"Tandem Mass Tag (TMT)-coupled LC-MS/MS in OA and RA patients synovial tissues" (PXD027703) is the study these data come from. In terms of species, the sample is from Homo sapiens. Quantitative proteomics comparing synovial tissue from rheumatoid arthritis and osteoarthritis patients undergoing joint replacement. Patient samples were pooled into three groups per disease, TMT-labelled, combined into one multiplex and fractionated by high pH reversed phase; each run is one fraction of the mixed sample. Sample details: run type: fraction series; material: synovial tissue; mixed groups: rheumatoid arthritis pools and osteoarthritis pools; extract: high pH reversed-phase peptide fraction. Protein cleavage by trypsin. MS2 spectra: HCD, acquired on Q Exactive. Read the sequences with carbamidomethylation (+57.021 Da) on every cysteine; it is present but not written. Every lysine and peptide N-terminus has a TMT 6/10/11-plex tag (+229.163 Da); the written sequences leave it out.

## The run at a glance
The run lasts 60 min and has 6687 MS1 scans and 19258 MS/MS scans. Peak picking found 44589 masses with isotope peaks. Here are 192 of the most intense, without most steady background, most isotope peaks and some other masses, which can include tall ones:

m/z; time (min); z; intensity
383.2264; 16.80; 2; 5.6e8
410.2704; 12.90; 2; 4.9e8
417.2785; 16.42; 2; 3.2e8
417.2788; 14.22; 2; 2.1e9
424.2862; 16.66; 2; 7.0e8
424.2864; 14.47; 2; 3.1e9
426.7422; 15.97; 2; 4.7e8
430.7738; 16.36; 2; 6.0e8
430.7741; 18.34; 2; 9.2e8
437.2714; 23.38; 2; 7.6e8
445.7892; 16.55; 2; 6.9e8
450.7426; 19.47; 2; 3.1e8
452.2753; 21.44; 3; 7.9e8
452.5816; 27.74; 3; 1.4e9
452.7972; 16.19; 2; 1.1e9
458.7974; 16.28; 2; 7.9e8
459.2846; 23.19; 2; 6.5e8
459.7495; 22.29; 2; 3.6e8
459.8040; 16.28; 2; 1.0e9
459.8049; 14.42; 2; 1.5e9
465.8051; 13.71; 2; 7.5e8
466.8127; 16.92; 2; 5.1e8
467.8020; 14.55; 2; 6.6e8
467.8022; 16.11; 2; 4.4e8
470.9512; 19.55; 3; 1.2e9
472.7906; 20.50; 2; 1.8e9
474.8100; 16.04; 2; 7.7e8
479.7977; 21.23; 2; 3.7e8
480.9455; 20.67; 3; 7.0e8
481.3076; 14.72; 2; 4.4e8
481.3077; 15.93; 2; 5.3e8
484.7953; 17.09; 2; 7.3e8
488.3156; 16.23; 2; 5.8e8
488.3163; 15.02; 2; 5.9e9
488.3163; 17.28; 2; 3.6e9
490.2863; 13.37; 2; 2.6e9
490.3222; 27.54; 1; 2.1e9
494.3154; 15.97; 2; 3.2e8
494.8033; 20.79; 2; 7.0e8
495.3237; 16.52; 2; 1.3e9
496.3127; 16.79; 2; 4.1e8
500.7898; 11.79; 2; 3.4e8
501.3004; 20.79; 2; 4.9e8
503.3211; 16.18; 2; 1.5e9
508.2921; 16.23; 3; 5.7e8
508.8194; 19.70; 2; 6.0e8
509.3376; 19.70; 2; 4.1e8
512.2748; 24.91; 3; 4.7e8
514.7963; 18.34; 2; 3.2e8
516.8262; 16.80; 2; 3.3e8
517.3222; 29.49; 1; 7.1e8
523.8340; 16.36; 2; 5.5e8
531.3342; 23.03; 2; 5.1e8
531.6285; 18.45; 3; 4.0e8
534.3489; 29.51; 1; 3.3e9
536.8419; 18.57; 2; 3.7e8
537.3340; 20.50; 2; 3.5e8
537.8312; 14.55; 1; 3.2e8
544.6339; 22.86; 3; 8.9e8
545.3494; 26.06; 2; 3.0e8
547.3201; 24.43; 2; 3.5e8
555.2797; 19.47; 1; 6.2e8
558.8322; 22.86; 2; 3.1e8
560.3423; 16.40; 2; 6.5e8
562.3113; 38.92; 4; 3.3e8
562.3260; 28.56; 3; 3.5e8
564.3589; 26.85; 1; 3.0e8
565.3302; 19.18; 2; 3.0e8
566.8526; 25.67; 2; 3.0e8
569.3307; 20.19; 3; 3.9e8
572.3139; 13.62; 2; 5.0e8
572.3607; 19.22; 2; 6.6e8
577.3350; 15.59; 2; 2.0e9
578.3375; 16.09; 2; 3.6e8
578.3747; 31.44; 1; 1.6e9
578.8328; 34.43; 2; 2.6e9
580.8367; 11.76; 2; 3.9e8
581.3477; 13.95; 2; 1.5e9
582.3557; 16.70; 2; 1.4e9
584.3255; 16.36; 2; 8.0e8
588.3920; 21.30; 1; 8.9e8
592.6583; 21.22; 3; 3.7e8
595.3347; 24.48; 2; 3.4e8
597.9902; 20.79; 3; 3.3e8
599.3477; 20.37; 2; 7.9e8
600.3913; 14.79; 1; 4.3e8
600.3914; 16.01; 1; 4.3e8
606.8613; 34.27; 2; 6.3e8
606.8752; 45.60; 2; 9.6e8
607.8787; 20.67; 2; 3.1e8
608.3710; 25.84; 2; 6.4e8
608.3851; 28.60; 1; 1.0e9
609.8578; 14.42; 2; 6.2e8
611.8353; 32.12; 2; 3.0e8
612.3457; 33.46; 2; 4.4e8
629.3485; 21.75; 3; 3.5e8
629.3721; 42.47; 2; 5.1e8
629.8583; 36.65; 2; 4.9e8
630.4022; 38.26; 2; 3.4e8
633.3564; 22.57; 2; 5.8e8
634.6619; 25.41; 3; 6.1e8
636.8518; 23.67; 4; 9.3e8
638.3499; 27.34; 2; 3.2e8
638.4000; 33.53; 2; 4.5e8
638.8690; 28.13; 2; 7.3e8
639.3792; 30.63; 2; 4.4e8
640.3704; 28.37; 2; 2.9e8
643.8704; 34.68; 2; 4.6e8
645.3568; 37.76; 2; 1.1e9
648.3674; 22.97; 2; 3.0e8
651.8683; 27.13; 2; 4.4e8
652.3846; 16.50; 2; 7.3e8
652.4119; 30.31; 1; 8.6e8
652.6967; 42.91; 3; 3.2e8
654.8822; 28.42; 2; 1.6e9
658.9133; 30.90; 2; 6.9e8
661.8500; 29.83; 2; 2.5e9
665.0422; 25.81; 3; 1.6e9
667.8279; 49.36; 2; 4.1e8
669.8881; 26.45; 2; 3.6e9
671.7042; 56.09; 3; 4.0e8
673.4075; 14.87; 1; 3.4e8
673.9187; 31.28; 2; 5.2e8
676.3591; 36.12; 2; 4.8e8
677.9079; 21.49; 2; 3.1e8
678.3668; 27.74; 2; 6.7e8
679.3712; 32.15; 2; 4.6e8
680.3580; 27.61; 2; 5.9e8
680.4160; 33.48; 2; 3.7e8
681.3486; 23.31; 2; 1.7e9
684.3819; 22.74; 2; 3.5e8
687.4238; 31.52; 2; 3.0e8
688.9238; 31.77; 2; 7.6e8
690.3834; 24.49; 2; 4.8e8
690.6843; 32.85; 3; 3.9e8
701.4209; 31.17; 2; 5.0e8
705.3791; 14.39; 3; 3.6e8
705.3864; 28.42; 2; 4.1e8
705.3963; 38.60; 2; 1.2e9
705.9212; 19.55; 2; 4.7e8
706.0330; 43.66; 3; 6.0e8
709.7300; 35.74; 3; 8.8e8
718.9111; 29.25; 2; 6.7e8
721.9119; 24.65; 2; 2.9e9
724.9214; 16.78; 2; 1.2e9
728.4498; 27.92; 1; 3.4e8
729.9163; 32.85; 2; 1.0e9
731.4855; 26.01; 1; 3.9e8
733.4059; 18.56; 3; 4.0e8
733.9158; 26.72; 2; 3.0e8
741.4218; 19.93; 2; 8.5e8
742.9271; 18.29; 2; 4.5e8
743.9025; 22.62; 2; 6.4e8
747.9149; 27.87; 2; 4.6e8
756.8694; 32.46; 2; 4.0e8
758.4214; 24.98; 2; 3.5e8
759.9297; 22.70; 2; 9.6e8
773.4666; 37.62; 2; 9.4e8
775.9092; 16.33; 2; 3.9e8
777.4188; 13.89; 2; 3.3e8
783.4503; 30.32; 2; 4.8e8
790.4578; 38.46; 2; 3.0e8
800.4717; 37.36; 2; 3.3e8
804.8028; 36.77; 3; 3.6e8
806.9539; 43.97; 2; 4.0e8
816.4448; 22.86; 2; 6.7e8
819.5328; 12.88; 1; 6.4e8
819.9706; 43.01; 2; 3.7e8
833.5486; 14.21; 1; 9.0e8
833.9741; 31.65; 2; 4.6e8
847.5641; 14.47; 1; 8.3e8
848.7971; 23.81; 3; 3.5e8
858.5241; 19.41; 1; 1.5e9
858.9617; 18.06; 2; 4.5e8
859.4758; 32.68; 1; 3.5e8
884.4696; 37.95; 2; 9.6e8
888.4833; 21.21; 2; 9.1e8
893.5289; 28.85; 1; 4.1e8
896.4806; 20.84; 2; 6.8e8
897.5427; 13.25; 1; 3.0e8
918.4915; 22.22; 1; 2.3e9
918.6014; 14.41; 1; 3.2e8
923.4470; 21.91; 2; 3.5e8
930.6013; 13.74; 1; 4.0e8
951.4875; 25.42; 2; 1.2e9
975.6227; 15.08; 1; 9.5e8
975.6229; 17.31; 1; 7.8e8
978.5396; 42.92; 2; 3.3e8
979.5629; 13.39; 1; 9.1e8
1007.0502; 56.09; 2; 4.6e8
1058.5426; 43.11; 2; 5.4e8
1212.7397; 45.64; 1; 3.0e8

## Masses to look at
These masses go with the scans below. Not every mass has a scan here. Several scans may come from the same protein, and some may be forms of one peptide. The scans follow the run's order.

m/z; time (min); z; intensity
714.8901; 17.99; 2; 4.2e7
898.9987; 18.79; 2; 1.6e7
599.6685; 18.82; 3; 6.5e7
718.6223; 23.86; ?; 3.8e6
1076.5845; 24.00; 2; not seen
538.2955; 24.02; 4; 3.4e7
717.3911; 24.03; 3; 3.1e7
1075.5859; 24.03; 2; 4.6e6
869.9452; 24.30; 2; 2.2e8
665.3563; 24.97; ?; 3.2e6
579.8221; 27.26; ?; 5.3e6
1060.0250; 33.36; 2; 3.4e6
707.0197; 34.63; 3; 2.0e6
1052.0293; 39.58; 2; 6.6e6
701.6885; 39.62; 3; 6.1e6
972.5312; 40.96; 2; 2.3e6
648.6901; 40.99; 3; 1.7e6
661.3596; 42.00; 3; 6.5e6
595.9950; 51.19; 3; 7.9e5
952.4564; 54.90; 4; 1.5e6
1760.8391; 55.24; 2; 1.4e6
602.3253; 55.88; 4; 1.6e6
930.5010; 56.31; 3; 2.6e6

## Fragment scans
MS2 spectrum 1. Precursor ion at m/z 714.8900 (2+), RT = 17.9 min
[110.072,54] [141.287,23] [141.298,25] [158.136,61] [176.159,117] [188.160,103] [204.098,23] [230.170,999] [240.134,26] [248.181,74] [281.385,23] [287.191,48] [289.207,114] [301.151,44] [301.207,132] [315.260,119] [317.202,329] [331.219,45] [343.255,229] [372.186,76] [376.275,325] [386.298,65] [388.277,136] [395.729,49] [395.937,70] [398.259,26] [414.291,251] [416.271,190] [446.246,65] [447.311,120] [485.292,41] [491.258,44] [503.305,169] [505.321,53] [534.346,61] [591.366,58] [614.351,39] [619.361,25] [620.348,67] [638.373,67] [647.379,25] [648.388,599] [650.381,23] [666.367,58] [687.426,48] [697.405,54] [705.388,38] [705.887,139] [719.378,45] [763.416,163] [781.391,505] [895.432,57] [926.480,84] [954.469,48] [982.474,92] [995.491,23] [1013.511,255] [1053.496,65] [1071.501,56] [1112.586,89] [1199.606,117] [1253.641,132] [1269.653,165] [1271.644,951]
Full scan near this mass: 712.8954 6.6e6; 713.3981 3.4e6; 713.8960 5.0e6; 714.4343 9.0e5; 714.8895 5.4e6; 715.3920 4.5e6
Identified fragments: 376.275 y_1 +K; 447.311 y_2 +A; 534.346 y_3 +S; 591.366 y_4 +G; 648.388 y_5 +G; 763.416 y_6 +D; 926.480 y_7 +Y; 1013.511 y_8 +S; 1112.586 y_9 +V; 317.202 b_1 +S; 416.271 b_2 +V; 503.305 b_3 +S; 666.367 b_4 +Y; 781.391 b_5 +D; 895.432 b_7 +GG; 982.474 b_8 +S; 1053.496 b_9 +A; 995.491 y_8-18; 398.259 b_2-18; 485.292 b_3-18; 289.207 a_1; 388.277 a_2; 638.373 a_4; 954.469 a_8; 705.887 precursor-18^2+; 230.170 tag ion
Top hit: SVSYDGGSAK (99%)
From: Carbonic anhydrase 3 (CA3, P07451)

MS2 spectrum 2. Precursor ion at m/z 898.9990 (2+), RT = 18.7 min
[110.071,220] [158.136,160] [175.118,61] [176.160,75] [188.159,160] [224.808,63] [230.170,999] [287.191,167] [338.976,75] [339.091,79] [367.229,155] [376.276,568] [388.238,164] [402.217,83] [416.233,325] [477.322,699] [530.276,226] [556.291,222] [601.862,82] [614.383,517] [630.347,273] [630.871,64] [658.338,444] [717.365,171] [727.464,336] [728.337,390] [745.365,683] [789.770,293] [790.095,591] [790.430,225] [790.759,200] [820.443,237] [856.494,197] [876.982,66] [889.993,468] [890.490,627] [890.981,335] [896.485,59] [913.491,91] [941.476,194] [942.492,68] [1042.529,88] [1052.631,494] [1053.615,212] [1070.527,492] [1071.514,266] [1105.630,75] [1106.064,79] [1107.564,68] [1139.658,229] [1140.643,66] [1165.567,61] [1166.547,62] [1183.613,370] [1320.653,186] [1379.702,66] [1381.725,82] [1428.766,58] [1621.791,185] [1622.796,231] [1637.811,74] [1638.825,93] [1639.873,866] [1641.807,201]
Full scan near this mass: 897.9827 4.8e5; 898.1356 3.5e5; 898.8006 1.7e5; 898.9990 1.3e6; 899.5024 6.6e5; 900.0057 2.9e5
Identified fragments: 376.276 y_1 +K; 477.322 y_2 +T; 614.383 y_3 +H; 727.464 y_4 +L; 1052.631 y_7 +PVE; 1139.658 y_8 +S; 287.191 b_1 +G; 416.233 b_2 +E; 530.276 b_3 +N; 658.338 b_4 +Q; 745.365 b_5 +S; 1070.527 b_8 +PVE; 1183.613 b_9 +L; 728.337 b_5-17; 388.238 a_2; 1042.529 a_8; 889.993 precursor-18^2+; 890.490 precursor-17^2+; 110.071 imm(H); 230.170 tag ion
Top hit: GENQSPVELHTK (99%)
From: Carbonic anhydrase 3 (CA3, P07451)

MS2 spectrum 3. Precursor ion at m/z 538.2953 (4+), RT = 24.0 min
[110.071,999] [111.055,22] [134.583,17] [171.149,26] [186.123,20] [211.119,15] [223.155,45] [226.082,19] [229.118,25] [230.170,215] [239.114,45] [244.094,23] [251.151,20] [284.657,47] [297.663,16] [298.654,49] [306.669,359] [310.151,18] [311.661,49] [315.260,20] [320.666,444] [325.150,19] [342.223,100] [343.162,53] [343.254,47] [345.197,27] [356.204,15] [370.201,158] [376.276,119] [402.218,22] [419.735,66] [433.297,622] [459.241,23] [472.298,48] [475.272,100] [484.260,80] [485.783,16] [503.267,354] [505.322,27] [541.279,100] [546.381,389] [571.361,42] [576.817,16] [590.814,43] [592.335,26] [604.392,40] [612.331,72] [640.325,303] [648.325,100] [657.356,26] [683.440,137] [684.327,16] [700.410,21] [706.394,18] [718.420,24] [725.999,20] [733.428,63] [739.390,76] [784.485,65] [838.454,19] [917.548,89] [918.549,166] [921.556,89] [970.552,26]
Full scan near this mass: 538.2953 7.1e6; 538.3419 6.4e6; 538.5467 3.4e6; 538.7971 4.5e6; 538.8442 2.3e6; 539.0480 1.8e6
Identified fragments: 376.276 y_1 +K; 433.297 y_2 +G; 546.381 y_3 +I; 683.440 y_4 +H; 342.223 y_4^2+; 784.485 y_5 +T; 970.552 y_7 +DA; 485.783 y_7^2+; 592.335 y_9^2+ +NV; 706.394 y_11^2+ +VE; 345.197 b_1 +D; 402.218 b_2 +G; 503.267 b_3 +T; 640.325 b_4 +H; 320.666 b_4^2+; 739.390 b_5 +V; 370.201 b_5^2+; 838.454 b_6 +V; 419.735 b_6^2+; 484.260 b_7^2+ +E; 541.279 b_8^2+ +N; 590.814 b_9^2+ +V; 648.325 b_10^2+ +D; 311.661 b_4-18^2+; 475.272 a_3; 612.331 a_4; 211.119 int TH-28; 223.155 int HI-28; 226.082 int EN-18; 229.118 int VE; 239.114 int TH; 244.094 int EN; 251.151 int HI; 310.151 int ATH; 325.150 int VEN-18; 343.162 int VEN; 110.071 imm(H); 230.170 tag ion
Top hit: DGTHVVENVDATHIGK (99%)
From: Coagulation factor XIII A chain (F13A1, P00488)

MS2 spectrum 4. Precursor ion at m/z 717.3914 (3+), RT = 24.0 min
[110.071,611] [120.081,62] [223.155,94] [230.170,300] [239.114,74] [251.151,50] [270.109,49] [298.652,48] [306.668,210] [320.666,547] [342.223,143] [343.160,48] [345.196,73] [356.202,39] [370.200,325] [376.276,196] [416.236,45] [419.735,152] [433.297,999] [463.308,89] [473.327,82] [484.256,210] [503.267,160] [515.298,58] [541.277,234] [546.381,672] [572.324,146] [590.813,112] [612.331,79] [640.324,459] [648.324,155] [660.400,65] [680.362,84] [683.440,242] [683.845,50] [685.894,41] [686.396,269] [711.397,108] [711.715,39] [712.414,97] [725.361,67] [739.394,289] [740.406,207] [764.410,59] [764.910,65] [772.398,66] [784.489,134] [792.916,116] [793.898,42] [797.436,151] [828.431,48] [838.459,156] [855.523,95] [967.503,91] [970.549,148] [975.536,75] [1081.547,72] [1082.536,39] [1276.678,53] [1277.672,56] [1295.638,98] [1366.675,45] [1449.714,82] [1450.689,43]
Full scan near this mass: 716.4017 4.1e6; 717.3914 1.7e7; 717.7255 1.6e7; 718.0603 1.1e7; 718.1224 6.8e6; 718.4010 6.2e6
Same neutral mass as scan 3, at another charge and at about the same time. Recurring here: scan 3's b_10^2+, y_1, y_2, y_3, y_4, y_4^2+, y_5 and y_7.
Identified fragments: 376.276 y_1 +K; 433.297 y_2 +G; 546.381 y_3 +I; 683.440 y_4 +H; 342.223 y_4^2+; 784.489 y_5 +T; 855.523 y_6 +A; 970.549 y_7 +D; 345.196 b_1 +D; 503.267 b_3 +GT; 640.324 b_4 +H; 320.666 b_4^2+; 739.394 b_5 +V; 370.200 b_5^2+; 838.459 b_6 +V; 419.735 b_6^2+; 967.503 b_7 +E; 484.256 b_7^2+; 1081.547 b_8 +N; 541.277 b_8^2+; 590.813 b_9^2+ +V; 1295.638 b_10 +D; 648.324 b_10^2+; 1366.675 b_11 +A; 683.845 b_11^2+; 1449.714 b_12-18; 1450.689 b_12-17; 725.361 b_12-18^2+; 793.898 b_13-18^2+; 612.331 a_4; 711.397 a_5; 711.715 precursor-17^3+; 223.155 int HI-28; 239.114 int TH; 251.151 int HI; 343.160 int VEN; 110.071 imm(H); 230.170 tag ion
Top hit: DGTHVVENVDATHIGK (99%)
From: Coagulation factor XIII A chain (F13A1, P00488)

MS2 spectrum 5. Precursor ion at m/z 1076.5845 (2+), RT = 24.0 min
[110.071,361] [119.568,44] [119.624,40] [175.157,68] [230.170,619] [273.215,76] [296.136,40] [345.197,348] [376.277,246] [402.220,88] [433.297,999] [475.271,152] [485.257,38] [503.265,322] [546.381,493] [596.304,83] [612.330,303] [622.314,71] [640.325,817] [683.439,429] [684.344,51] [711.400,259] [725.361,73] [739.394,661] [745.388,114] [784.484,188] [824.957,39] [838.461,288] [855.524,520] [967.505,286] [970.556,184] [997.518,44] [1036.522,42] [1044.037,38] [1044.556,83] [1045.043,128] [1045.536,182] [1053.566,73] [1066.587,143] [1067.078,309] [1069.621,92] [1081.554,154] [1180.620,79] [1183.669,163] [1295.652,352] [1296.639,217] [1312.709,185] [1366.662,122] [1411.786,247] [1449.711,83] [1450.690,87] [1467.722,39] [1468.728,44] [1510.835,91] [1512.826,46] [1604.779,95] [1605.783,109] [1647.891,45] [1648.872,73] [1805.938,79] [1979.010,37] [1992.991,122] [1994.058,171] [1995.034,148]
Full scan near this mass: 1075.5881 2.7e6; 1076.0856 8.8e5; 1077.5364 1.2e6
Identified fragments: 376.277 y_1 +K; 433.297 y_2 +G; 546.381 y_3 +I; 683.439 y_4 +H; 784.484 y_5 +T; 855.524 y_6 +A; 970.556 y_7 +D; 1069.621 y_8 +V; 1183.669 y_9 +N; 1312.709 y_10 +E; 1411.786 y_11 +V; 1510.835 y_12 +V; 1647.891 y_13 +H; 1805.938 y_15 +GT; 345.197 b_1 +D; 402.220 b_2 +G; 503.265 b_3 +T; 640.325 b_4 +H; 739.394 b_5 +V; 838.461 b_6 +V; 967.505 b_7 +E; 1081.554 b_8 +N; 1180.620 b_9 +V; 1295.652 b_10 +D; 1366.662 b_11 +A; 1467.722 b_12 +T; 1604.779 b_13 +H; 485.257 b_3-18; 622.314 b_4-18; 1449.711 b_12-18; 1450.690 b_12-17; 725.361 b_12-18^2+; 475.271 a_3; 612.330 a_4; 711.400 a_5; 1066.587 precursor-18^2+; 1067.078 precursor-17^2+; 296.136 int GTH; 110.071 imm(H); 230.170 tag ion; 1468.728 b_12 isotope; 1605.783 b_13 isotope
Top hit: DGTHVVENVDATHIGK as its M+2 isotope (99%)
From: Coagulation factor XIII A chain (F13A1, P00488)

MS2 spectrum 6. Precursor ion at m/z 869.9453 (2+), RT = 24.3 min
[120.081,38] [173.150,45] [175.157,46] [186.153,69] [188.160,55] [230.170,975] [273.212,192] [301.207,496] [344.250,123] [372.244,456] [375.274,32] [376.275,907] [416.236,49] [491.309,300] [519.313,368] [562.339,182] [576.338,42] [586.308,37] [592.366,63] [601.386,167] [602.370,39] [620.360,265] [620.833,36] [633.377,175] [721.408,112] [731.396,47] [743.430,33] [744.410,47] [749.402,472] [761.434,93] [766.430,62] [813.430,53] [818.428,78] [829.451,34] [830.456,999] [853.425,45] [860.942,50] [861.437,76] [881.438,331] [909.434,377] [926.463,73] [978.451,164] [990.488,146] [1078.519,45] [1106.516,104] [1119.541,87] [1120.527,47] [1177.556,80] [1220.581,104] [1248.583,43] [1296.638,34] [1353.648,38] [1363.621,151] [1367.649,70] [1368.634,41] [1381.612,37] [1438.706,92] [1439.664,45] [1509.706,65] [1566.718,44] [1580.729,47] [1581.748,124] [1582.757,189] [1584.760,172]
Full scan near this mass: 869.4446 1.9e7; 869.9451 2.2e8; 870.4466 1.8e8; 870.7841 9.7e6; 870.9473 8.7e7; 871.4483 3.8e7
Identified fragments: 376.275 y_1 +K; 491.309 y_2 +D; 749.402 y_4 +EE; 1220.581 y_8; 519.313 b_3 +FAA; 1119.541 b_8; 1248.583 b_9 +E; 1363.621 b_10 +D; 860.942 precursor-18^2+; 861.437 precursor-17^2+; 120.081 imm(F); 230.170 tag ion
Top hit: FAALDNEEEDK (75%); AFALDNEEEDK (10%)
From: ATP-binding cassette sub-family F member 1 (ABCF1, Q8NE71), if the peptide is right

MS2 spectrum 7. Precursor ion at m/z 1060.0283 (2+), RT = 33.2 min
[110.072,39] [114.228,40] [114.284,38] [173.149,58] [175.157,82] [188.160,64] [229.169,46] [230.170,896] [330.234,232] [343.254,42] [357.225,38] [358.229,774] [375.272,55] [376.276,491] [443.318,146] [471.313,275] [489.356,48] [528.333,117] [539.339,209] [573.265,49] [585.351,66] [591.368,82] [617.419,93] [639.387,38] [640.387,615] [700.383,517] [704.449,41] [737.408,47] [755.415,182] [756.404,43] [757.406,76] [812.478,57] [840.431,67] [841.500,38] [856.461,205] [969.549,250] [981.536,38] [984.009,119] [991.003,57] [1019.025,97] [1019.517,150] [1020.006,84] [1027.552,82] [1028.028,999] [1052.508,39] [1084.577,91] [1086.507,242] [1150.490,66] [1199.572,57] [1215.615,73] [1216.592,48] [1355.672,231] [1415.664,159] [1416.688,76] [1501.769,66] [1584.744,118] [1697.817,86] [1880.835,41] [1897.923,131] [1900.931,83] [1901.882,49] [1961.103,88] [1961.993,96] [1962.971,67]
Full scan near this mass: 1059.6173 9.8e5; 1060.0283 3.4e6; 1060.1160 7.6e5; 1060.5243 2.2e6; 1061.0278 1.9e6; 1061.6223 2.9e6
Identified fragments: 376.276 y_1 +K; 539.339 y_2 +Y; 640.387 y_3 +T; 755.415 y_4 +D; 856.461 y_5 +T; 969.549 y_6 +I; 1084.577 y_7 +D; 1215.615 y_8 +M; 358.229 b_1 +Q; 471.313 b_2 +I; 528.333 b_3 +G; 585.351 b_4 +G; 700.383 b_5 +D; 757.406 b_6 +G; 737.408 y_4-18; 1355.672 y_10-64; 1584.744 y_13-64; 1697.817 y_14-64; 1086.507 b_9-64; 1415.664 b_12-64; 330.234 a_1; 443.318 a_2; 1028.028 precursor-64^2+; 230.170 tag ion
Top hit: QIGGDGM[Oxidation]MDITDTYK (95%)
From: Coagulation factor XIII A chain (F13A1, P00488)

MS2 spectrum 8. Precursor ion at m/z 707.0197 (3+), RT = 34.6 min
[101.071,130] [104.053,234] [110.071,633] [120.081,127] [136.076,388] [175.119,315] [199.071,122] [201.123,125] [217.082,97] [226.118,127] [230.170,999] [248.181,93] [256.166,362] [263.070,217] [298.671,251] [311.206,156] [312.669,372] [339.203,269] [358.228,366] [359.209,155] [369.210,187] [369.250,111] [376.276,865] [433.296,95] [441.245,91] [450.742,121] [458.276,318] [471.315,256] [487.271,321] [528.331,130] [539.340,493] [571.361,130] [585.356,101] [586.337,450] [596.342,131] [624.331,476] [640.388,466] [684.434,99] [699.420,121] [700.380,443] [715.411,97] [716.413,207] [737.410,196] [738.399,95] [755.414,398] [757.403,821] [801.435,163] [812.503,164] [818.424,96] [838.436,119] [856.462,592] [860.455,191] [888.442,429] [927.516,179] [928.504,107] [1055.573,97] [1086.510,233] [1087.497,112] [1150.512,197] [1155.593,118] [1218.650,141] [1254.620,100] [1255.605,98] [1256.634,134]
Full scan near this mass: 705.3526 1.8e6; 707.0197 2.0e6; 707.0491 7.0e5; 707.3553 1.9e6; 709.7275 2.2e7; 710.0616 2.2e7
Same neutral mass as scan 7, at another charge. A modification may sit on another residue here, which would move the fragments between the two sites. Shared peaks include scan 7's b_4, b_5, b_6, y_1, y_2, y_3, y_4 and y_5.
Identified fragments: 376.276 y_1 +K; 539.340 y_2 +Y; 640.388 y_3 +T; 755.414 y_4 +D; 856.462 y_5 +T; 358.228 b_1 +Q; 471.315 b_2 +I; 528.331 b_3 +G; 585.356 b_4 +G; 700.380 b_5 +D; 757.403 b_6 +G; 888.442 b_7 +M; 1150.512 b_9 +M[Oxidation]D; 737.410 y_4-18; 369.210 y_4-18^2+; 1086.510 b_9-64; 860.455 a_7; 199.071 int TD-18; 217.082 int TD; 263.070 int M[Oxidation]D; 101.071 imm(Q); 104.053 imm(M); 136.076 imm(Y); 230.170 tag ion
Top hit: QIGGDGMM[Oxidation]DITDTYK (95%)
From: Coagulation factor XIII A chain (F13A1, P00488)

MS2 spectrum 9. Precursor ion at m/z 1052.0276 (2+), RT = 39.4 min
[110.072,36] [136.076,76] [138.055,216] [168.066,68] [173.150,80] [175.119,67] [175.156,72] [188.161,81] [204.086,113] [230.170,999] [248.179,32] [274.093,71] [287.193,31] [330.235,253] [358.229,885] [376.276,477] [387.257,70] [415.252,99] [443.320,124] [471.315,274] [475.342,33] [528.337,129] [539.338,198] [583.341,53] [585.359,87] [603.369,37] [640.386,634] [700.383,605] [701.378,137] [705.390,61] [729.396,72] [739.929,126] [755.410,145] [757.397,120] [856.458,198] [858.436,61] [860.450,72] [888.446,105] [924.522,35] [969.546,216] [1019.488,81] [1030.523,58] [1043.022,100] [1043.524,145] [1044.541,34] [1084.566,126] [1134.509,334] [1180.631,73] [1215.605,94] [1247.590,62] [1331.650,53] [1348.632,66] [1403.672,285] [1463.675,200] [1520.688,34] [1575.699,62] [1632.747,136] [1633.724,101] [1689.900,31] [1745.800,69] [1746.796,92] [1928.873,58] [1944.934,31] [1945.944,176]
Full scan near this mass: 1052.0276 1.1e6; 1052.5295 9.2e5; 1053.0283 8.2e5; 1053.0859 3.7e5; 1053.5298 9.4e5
Against scan 8, the neutral mass is about 16.00 Da lighter. The peaks in common include scan 8's b_5, b_6, b_7, y_1, y_2, y_3, y_4 and y_5. Shifted by that mass: that scan's b_9 to 1134.509.
Identified fragments: 376.276 y_1 +K; 539.338 y_2 +Y; 640.386 y_3 +T; 755.410 y_4 +D; 856.458 y_5 +T; 969.546 y_6 +I; 1084.566 y_7 +D; 1215.605 y_8 +M; 1403.672 y_10 +GM; 1575.699 y_12 +GD; 1632.747 y_13 +G; 1745.800 y_14 +I; 358.229 b_1 +Q; 471.315 b_2 +I; 528.337 b_3 +G; 585.359 b_4 +G; 700.383 b_5 +D; 757.397 b_6 +G; 888.446 b_7 +M; 1019.488 b_8 +M; 1134.509 b_9 +D; 1247.590 b_10 +I; 1348.632 b_11 +T; 1463.675 b_12 +D; 330.235 a_1; 443.320 a_2; 860.450 a_7; 1043.022 precursor-18^2+; 1043.524 precursor-17^2+; 136.076 imm(Y); 230.170 tag ion; 1746.796 y_14 isotope
Top hit: QIGGDGMMDITDTYK (99%)
From: Coagulation factor XIII A chain (F13A1, P00488)

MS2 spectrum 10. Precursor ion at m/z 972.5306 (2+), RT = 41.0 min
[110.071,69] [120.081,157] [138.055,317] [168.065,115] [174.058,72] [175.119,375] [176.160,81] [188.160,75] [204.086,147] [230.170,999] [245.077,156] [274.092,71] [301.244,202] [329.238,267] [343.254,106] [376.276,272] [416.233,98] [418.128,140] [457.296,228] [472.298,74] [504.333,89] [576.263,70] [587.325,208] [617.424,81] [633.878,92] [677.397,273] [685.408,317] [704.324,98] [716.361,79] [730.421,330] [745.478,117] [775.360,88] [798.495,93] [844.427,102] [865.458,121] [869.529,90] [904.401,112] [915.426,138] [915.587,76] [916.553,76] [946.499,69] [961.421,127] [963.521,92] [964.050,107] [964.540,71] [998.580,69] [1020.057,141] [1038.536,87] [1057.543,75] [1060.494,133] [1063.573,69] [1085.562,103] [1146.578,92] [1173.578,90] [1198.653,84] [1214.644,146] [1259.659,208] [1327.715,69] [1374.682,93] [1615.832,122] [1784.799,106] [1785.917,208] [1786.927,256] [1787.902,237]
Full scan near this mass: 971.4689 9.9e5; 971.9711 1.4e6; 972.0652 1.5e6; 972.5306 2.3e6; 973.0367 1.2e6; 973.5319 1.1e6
Identified fragments: 175.119 y_1 +R; 730.421 y_7; 946.499 y_9 +TD; 1146.578 y_11 +AE; 1259.659 y_12 +L; 1374.682 y_13 +D; 1615.832 y_15 +QL; 329.238 b_1 +V; 457.296 b_2 +Q; 685.408 b_4 +LD; 798.495 b_5 +L; 869.529 b_6 +A; 998.580 b_7 +E; 1214.644 b_9 +TD; 1327.715 b_10 +L; 301.244 a_1; 963.521 precursor-18^2+; 230.170 tag ion
Top hit: VQLDLAETDLSQGVAR (99%)
From: Extended synaptotagmin-1 (ESYT1, Q9BSJ8)

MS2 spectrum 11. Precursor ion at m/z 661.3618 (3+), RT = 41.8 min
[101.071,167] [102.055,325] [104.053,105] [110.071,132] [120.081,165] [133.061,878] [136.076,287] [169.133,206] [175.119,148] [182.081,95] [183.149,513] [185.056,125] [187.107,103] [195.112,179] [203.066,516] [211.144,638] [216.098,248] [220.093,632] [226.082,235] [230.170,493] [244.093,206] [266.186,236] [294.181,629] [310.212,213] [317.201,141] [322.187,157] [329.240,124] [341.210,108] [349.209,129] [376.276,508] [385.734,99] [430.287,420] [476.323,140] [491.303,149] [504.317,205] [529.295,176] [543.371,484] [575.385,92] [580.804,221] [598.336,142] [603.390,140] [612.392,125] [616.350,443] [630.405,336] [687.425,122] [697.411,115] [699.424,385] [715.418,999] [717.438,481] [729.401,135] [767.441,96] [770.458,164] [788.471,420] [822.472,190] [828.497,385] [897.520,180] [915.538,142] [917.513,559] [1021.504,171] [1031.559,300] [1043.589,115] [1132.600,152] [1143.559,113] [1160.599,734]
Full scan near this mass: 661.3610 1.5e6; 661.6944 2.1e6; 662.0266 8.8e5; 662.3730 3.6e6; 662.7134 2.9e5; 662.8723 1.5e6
Identified fragments: 133.061 y_1 +N; 220.093 y_2 +S; 529.295 y_5 +PLV; 822.472 y_8 +PPV; 317.201 b_1 +S; 430.287 b_2 +L; 543.371 b_3 +L; 630.405 b_4 +S; 717.438 b_5 +S; 788.471 b_6 +A; 917.513 b_7 +E; 1031.559 b_8 +N; 1160.599 b_9 +E; 203.066 y_2-17; 612.392 b_4-18; 699.424 b_5-18; 770.458 b_6-18; 1132.600 a_9; 294.181 int PPV; 310.212 int VPL; 504.317 int PPVPL; 603.390 int PPVPLV; 102.055 imm(E); 230.170 tag ion
Top hit: SLLSSAENEPPVPLVSN (99%)
From: Carbonic anhydrase 3 (CA3, P07451)

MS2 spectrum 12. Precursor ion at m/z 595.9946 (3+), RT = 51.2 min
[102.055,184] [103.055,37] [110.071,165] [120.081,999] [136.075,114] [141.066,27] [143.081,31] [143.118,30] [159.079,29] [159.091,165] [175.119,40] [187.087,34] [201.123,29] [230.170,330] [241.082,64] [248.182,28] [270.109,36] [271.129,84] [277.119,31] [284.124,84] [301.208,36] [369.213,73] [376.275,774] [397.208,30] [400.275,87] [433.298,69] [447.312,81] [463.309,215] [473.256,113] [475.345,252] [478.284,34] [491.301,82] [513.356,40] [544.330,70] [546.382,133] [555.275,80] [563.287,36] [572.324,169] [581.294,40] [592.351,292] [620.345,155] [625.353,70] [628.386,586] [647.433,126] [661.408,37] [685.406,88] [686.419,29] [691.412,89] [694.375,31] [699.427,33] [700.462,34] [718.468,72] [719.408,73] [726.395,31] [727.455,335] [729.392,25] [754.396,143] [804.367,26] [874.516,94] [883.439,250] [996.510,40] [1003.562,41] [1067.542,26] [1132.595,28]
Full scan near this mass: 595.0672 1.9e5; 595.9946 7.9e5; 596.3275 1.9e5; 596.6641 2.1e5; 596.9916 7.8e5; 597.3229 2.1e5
Identified fragments: 376.275 y_1 +K; 491.301 y_2 +D; 620.345 y_3 +E; 719.408 y_4 +V; 478.284 b_2 +TF; 625.353 b_3 +F; 754.396 b_4 +E; 883.439 b_5 +E; 996.510 b_6 +L; 102.055 imm(E); 120.081 imm(F); 230.170 tag ion
Top hit: TFFEELAVEDK (99%)
From: ATP-binding cassette sub-family F member 1 (ABCF1, Q8NE71)

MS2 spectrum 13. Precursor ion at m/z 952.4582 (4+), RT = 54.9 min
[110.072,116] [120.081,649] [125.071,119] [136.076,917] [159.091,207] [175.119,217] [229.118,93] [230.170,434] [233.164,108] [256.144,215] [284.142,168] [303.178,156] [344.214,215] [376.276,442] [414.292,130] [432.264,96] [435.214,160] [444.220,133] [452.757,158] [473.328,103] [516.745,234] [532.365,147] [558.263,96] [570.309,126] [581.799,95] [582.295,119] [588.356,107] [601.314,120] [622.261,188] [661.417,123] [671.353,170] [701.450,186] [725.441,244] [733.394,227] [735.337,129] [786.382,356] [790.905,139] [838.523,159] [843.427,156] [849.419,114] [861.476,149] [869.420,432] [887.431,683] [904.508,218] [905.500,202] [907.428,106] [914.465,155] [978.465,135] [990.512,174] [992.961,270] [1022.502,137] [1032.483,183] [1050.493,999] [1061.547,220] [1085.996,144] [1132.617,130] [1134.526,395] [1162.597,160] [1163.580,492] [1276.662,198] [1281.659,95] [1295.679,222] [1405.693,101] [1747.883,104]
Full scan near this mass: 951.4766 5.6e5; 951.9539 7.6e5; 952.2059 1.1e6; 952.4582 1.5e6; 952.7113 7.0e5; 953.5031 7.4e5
Identified fragments: 175.119 y_1 +R; 661.417 y_3 +KE; 904.508 y_5 +NE; 452.757 y_5^2+; 1132.617 y_7 +LD; 1295.679 y_8 +Y; 733.394 y_10^2+ +AV; 790.905 y_11^2+ +D; 992.961 y_14^2+ +CED; 1085.996 y_15^2+ +W; 1134.526 y_16^2+ +P; 344.214 b_1 +N; 570.309 b_3 +PE; 671.353 b_4 +T; 786.382 b_5 +D; 887.431 b_6 +T; 1050.493 b_7 +Y; 1163.580 b_8 +I; 1276.662 b_9 +L; 869.420 b_6-18; 1032.483 b_7-18; 1022.502 a_7; 229.118 int LD; 120.081 imm(F); 136.076 imm(Y); 159.091 imm(W); 230.170 tag ion
Top hit: NPETDTYILFNPWCEDDAVYLDNEKER as its M+2 isotope (90%); NPETDTYILFN[Deamidated]PWCEDDAVYLDNEKER as its M+1 isotope (5%)
From: Coagulation factor XIII A chain (F13A1, P00488)

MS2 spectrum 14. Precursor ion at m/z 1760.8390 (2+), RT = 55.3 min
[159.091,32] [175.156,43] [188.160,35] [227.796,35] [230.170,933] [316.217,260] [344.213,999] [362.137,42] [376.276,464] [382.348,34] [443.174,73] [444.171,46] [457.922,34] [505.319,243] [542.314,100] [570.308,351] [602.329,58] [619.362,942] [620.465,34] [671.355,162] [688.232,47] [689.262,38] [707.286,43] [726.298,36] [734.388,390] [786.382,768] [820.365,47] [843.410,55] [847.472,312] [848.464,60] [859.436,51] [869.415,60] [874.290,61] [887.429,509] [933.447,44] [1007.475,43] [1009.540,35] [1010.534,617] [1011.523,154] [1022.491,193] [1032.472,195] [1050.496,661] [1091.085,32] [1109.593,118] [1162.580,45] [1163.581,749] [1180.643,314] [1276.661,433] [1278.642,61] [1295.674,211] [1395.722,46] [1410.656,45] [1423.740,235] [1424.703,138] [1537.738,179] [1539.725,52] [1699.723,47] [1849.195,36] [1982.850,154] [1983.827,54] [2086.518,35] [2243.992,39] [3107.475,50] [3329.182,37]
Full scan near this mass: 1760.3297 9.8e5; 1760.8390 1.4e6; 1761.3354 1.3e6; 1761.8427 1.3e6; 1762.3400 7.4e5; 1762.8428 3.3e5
Identified fragments: 376.276 y_1 +K; 505.319 y_2 +E; 619.362 y_3 +N; 734.388 y_4 +D; 847.472 y_5 +L; 1010.534 y_6 +Y; 1109.593 y_7 +V; 1180.643 y_8 +A; 1295.674 y_9 +D; 1539.725 y_11 +ED; 2243.992 y_16; 344.213 b_1 +N; 570.308 b_3 +PE; 671.355 b_4 +T; 786.382 b_5 +D; 887.429 b_6 +T; 1050.496 b_7 +Y; 1163.581 b_8 +I; 1276.661 b_9 +L; 1423.740 b_10 +F; 602.329 y_3-17; 1278.642 y_9-17; 869.415 b_6-18; 1032.472 b_7-18; 316.217 a_1; 542.314 a_3; 859.436 a_6; 443.174 int PETD; 444.171 int PWC; 707.286 int PETDTY; 159.091 imm(W); 230.170 tag ion
Top hit: NPETDTYILFNPWCEDDAVYLDNEK as its M+1 isotope (98%)
From: Coagulation factor XIII A chain (F13A1, P00488)

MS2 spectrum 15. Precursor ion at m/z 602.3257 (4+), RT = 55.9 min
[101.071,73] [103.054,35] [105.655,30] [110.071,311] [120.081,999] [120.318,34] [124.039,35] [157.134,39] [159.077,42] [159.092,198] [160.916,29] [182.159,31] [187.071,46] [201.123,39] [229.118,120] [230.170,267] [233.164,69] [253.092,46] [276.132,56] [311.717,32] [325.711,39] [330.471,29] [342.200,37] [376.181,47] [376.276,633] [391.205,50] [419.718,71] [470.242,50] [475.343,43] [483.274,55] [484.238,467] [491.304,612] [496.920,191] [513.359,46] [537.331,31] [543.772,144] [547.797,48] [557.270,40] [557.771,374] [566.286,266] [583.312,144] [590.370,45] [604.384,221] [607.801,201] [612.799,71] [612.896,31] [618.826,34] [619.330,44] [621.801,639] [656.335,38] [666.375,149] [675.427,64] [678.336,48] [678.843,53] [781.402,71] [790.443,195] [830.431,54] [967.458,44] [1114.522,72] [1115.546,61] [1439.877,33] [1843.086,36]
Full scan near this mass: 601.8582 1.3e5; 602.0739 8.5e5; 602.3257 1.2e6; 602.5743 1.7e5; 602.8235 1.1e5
Identified fragments: 376.276 y_1 +K; 491.304 y_2 +D; 604.384 y_3 +L; 675.427 y_4 +A; 790.443 y_5 +D; 537.331 b_3 +IGH; 666.375 b_4 +E; 781.402 b_5 +N[Deamidated]; 391.205 b_5^2+; 419.718 b_6^2+ +G; 967.458 b_7 +E; 484.238 b_7^2+; 1114.522 b_8 +F; 557.771 b_8^2+; 621.801 b_9^2+ +Q; 678.336 b_10^2+ +I; 612.799 b_9-18^2+; 159.077 int GE-28; 187.071 int GE; 201.123 int LD-28; 229.118 int LD; 276.132 int FQ; 101.071 imm(Q); 110.071 imm(H); 120.081 imm(F); 230.170 tag ion; 678.843 b_10^2+ isotope
Top hit: IGHEN[Deamidated]GEFQIFLDALDK as its M+1 isotope (90%)
From: Carbonic anhydrase 3 (CA3, P07451)

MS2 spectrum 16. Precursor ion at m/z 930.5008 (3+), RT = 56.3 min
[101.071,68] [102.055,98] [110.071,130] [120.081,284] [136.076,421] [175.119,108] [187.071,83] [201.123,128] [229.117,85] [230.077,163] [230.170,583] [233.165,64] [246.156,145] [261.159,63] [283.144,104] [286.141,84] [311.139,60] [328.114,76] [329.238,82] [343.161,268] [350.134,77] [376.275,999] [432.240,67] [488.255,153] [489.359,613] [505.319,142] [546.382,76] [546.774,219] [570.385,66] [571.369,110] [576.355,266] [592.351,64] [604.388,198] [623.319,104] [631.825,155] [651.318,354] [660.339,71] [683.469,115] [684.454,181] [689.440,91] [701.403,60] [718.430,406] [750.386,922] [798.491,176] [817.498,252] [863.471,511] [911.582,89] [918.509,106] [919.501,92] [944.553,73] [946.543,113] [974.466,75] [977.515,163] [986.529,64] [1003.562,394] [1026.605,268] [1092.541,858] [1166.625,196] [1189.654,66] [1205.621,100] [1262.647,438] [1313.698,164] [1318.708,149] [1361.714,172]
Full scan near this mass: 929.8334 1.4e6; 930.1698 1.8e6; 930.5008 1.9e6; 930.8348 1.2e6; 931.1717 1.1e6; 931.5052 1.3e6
Identified fragments: 376.275 y_1 +K; 489.359 y_2 +I; 604.388 y_3 +D; 718.430 y_4 +N; 817.498 y_5 +V; 946.543 y_6 +E; 1003.562 y_7 +G; 1166.625 y_8 +Y; 1313.698 y_9 +F; 488.255 b_2 +EE; 651.318 b_3 +Y; 750.386 b_4 +V; 863.471 b_5 +L; 977.515 b_6 +N; 1092.541 b_7 +D; 1205.621 b_8 +I; 1262.647 b_9 +G; 1361.714 b_10 +V; 701.403 y_4-17; 986.529 y_7-17; 623.319 a_3; 187.071 int GE; 201.123 int DI-28; 229.117 int DI; 230.077 int ND; 233.165 int IF-28; 261.159 int IF; 283.144 int FY-28; 286.141 int DIG; 311.139 int FY; 343.161 int LND; 350.134 int YGE; 102.055 imm(E); 120.081 imm(F); 136.076 imm(Y); 230.170 tag ion
Top hit: EEYVLNDIGVIFYGEVNDIK as its M+2 isotope (99%)
From: Coagulation factor XIII A chain (F13A1, P00488)

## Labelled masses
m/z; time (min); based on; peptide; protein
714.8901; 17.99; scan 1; SVSYDGGSAK; CA3
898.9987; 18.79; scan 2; GENQSPVELHTK; CA3
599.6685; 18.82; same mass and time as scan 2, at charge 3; GENQSPVELHTK; CA3
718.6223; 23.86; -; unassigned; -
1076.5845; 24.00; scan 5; DGTHVVENVDATHIGK as its M+2 isotope; F13A1
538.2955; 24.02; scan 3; DGTHVVENVDATHIGK; F13A1
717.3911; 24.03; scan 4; DGTHVVENVDATHIGK; F13A1
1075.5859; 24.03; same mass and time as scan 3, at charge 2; DGTHVVENVDATHIGK; F13A1
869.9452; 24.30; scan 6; FAALDNEEEDK (uncertain); ABCF1, if the peptide is right
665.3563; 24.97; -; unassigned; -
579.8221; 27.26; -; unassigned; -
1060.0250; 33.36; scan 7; QIGGDGM[Oxidation]MDITDTYK; F13A1
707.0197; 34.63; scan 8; QIGGDGMM[Oxidation]DITDTYK; F13A1
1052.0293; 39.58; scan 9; QIGGDGMMDITDTYK; F13A1
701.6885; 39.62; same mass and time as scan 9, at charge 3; QIGGDGMMDITDTYK; F13A1
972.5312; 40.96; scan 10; VQLDLAETDLSQGVAR; ESYT1
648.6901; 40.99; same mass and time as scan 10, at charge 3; VQLDLAETDLSQGVAR; ESYT1
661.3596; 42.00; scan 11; SLLSSAENEPPVPLVSN; CA3
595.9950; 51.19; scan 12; TFFEELAVEDK; ABCF1
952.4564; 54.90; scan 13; NPETDTYILFNPWCEDDAVYLDNEKER as its M+2 isotope; F13A1
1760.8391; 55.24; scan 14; NPETDTYILFNPWCEDDAVYLDNEK as its M+1 isotope; F13A1
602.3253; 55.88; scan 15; IGHEN[Deamidated]GEFQIFLDALDK as its M+1 isotope; CA3
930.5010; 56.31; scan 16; EEYVLNDIGVIFYGEVNDIK as its M+2 isotope; F13A1

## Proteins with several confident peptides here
- Scans 1, 2, 11 and 15: 4 peptides of Carbonic anhydrase 3 (CA3, P07451). These scans cover residues 25-36, 48-57, 149-165 and 227-243 of its 260 residues.
- Scans 3, 4, 5, 7, 8, 9, 13, 14 and 16: 5 peptides of Coagulation factor XIII A chain (F13A1, P00488). These scans cover residues 176-222, 448-463 and 469-483 of its 732 residues.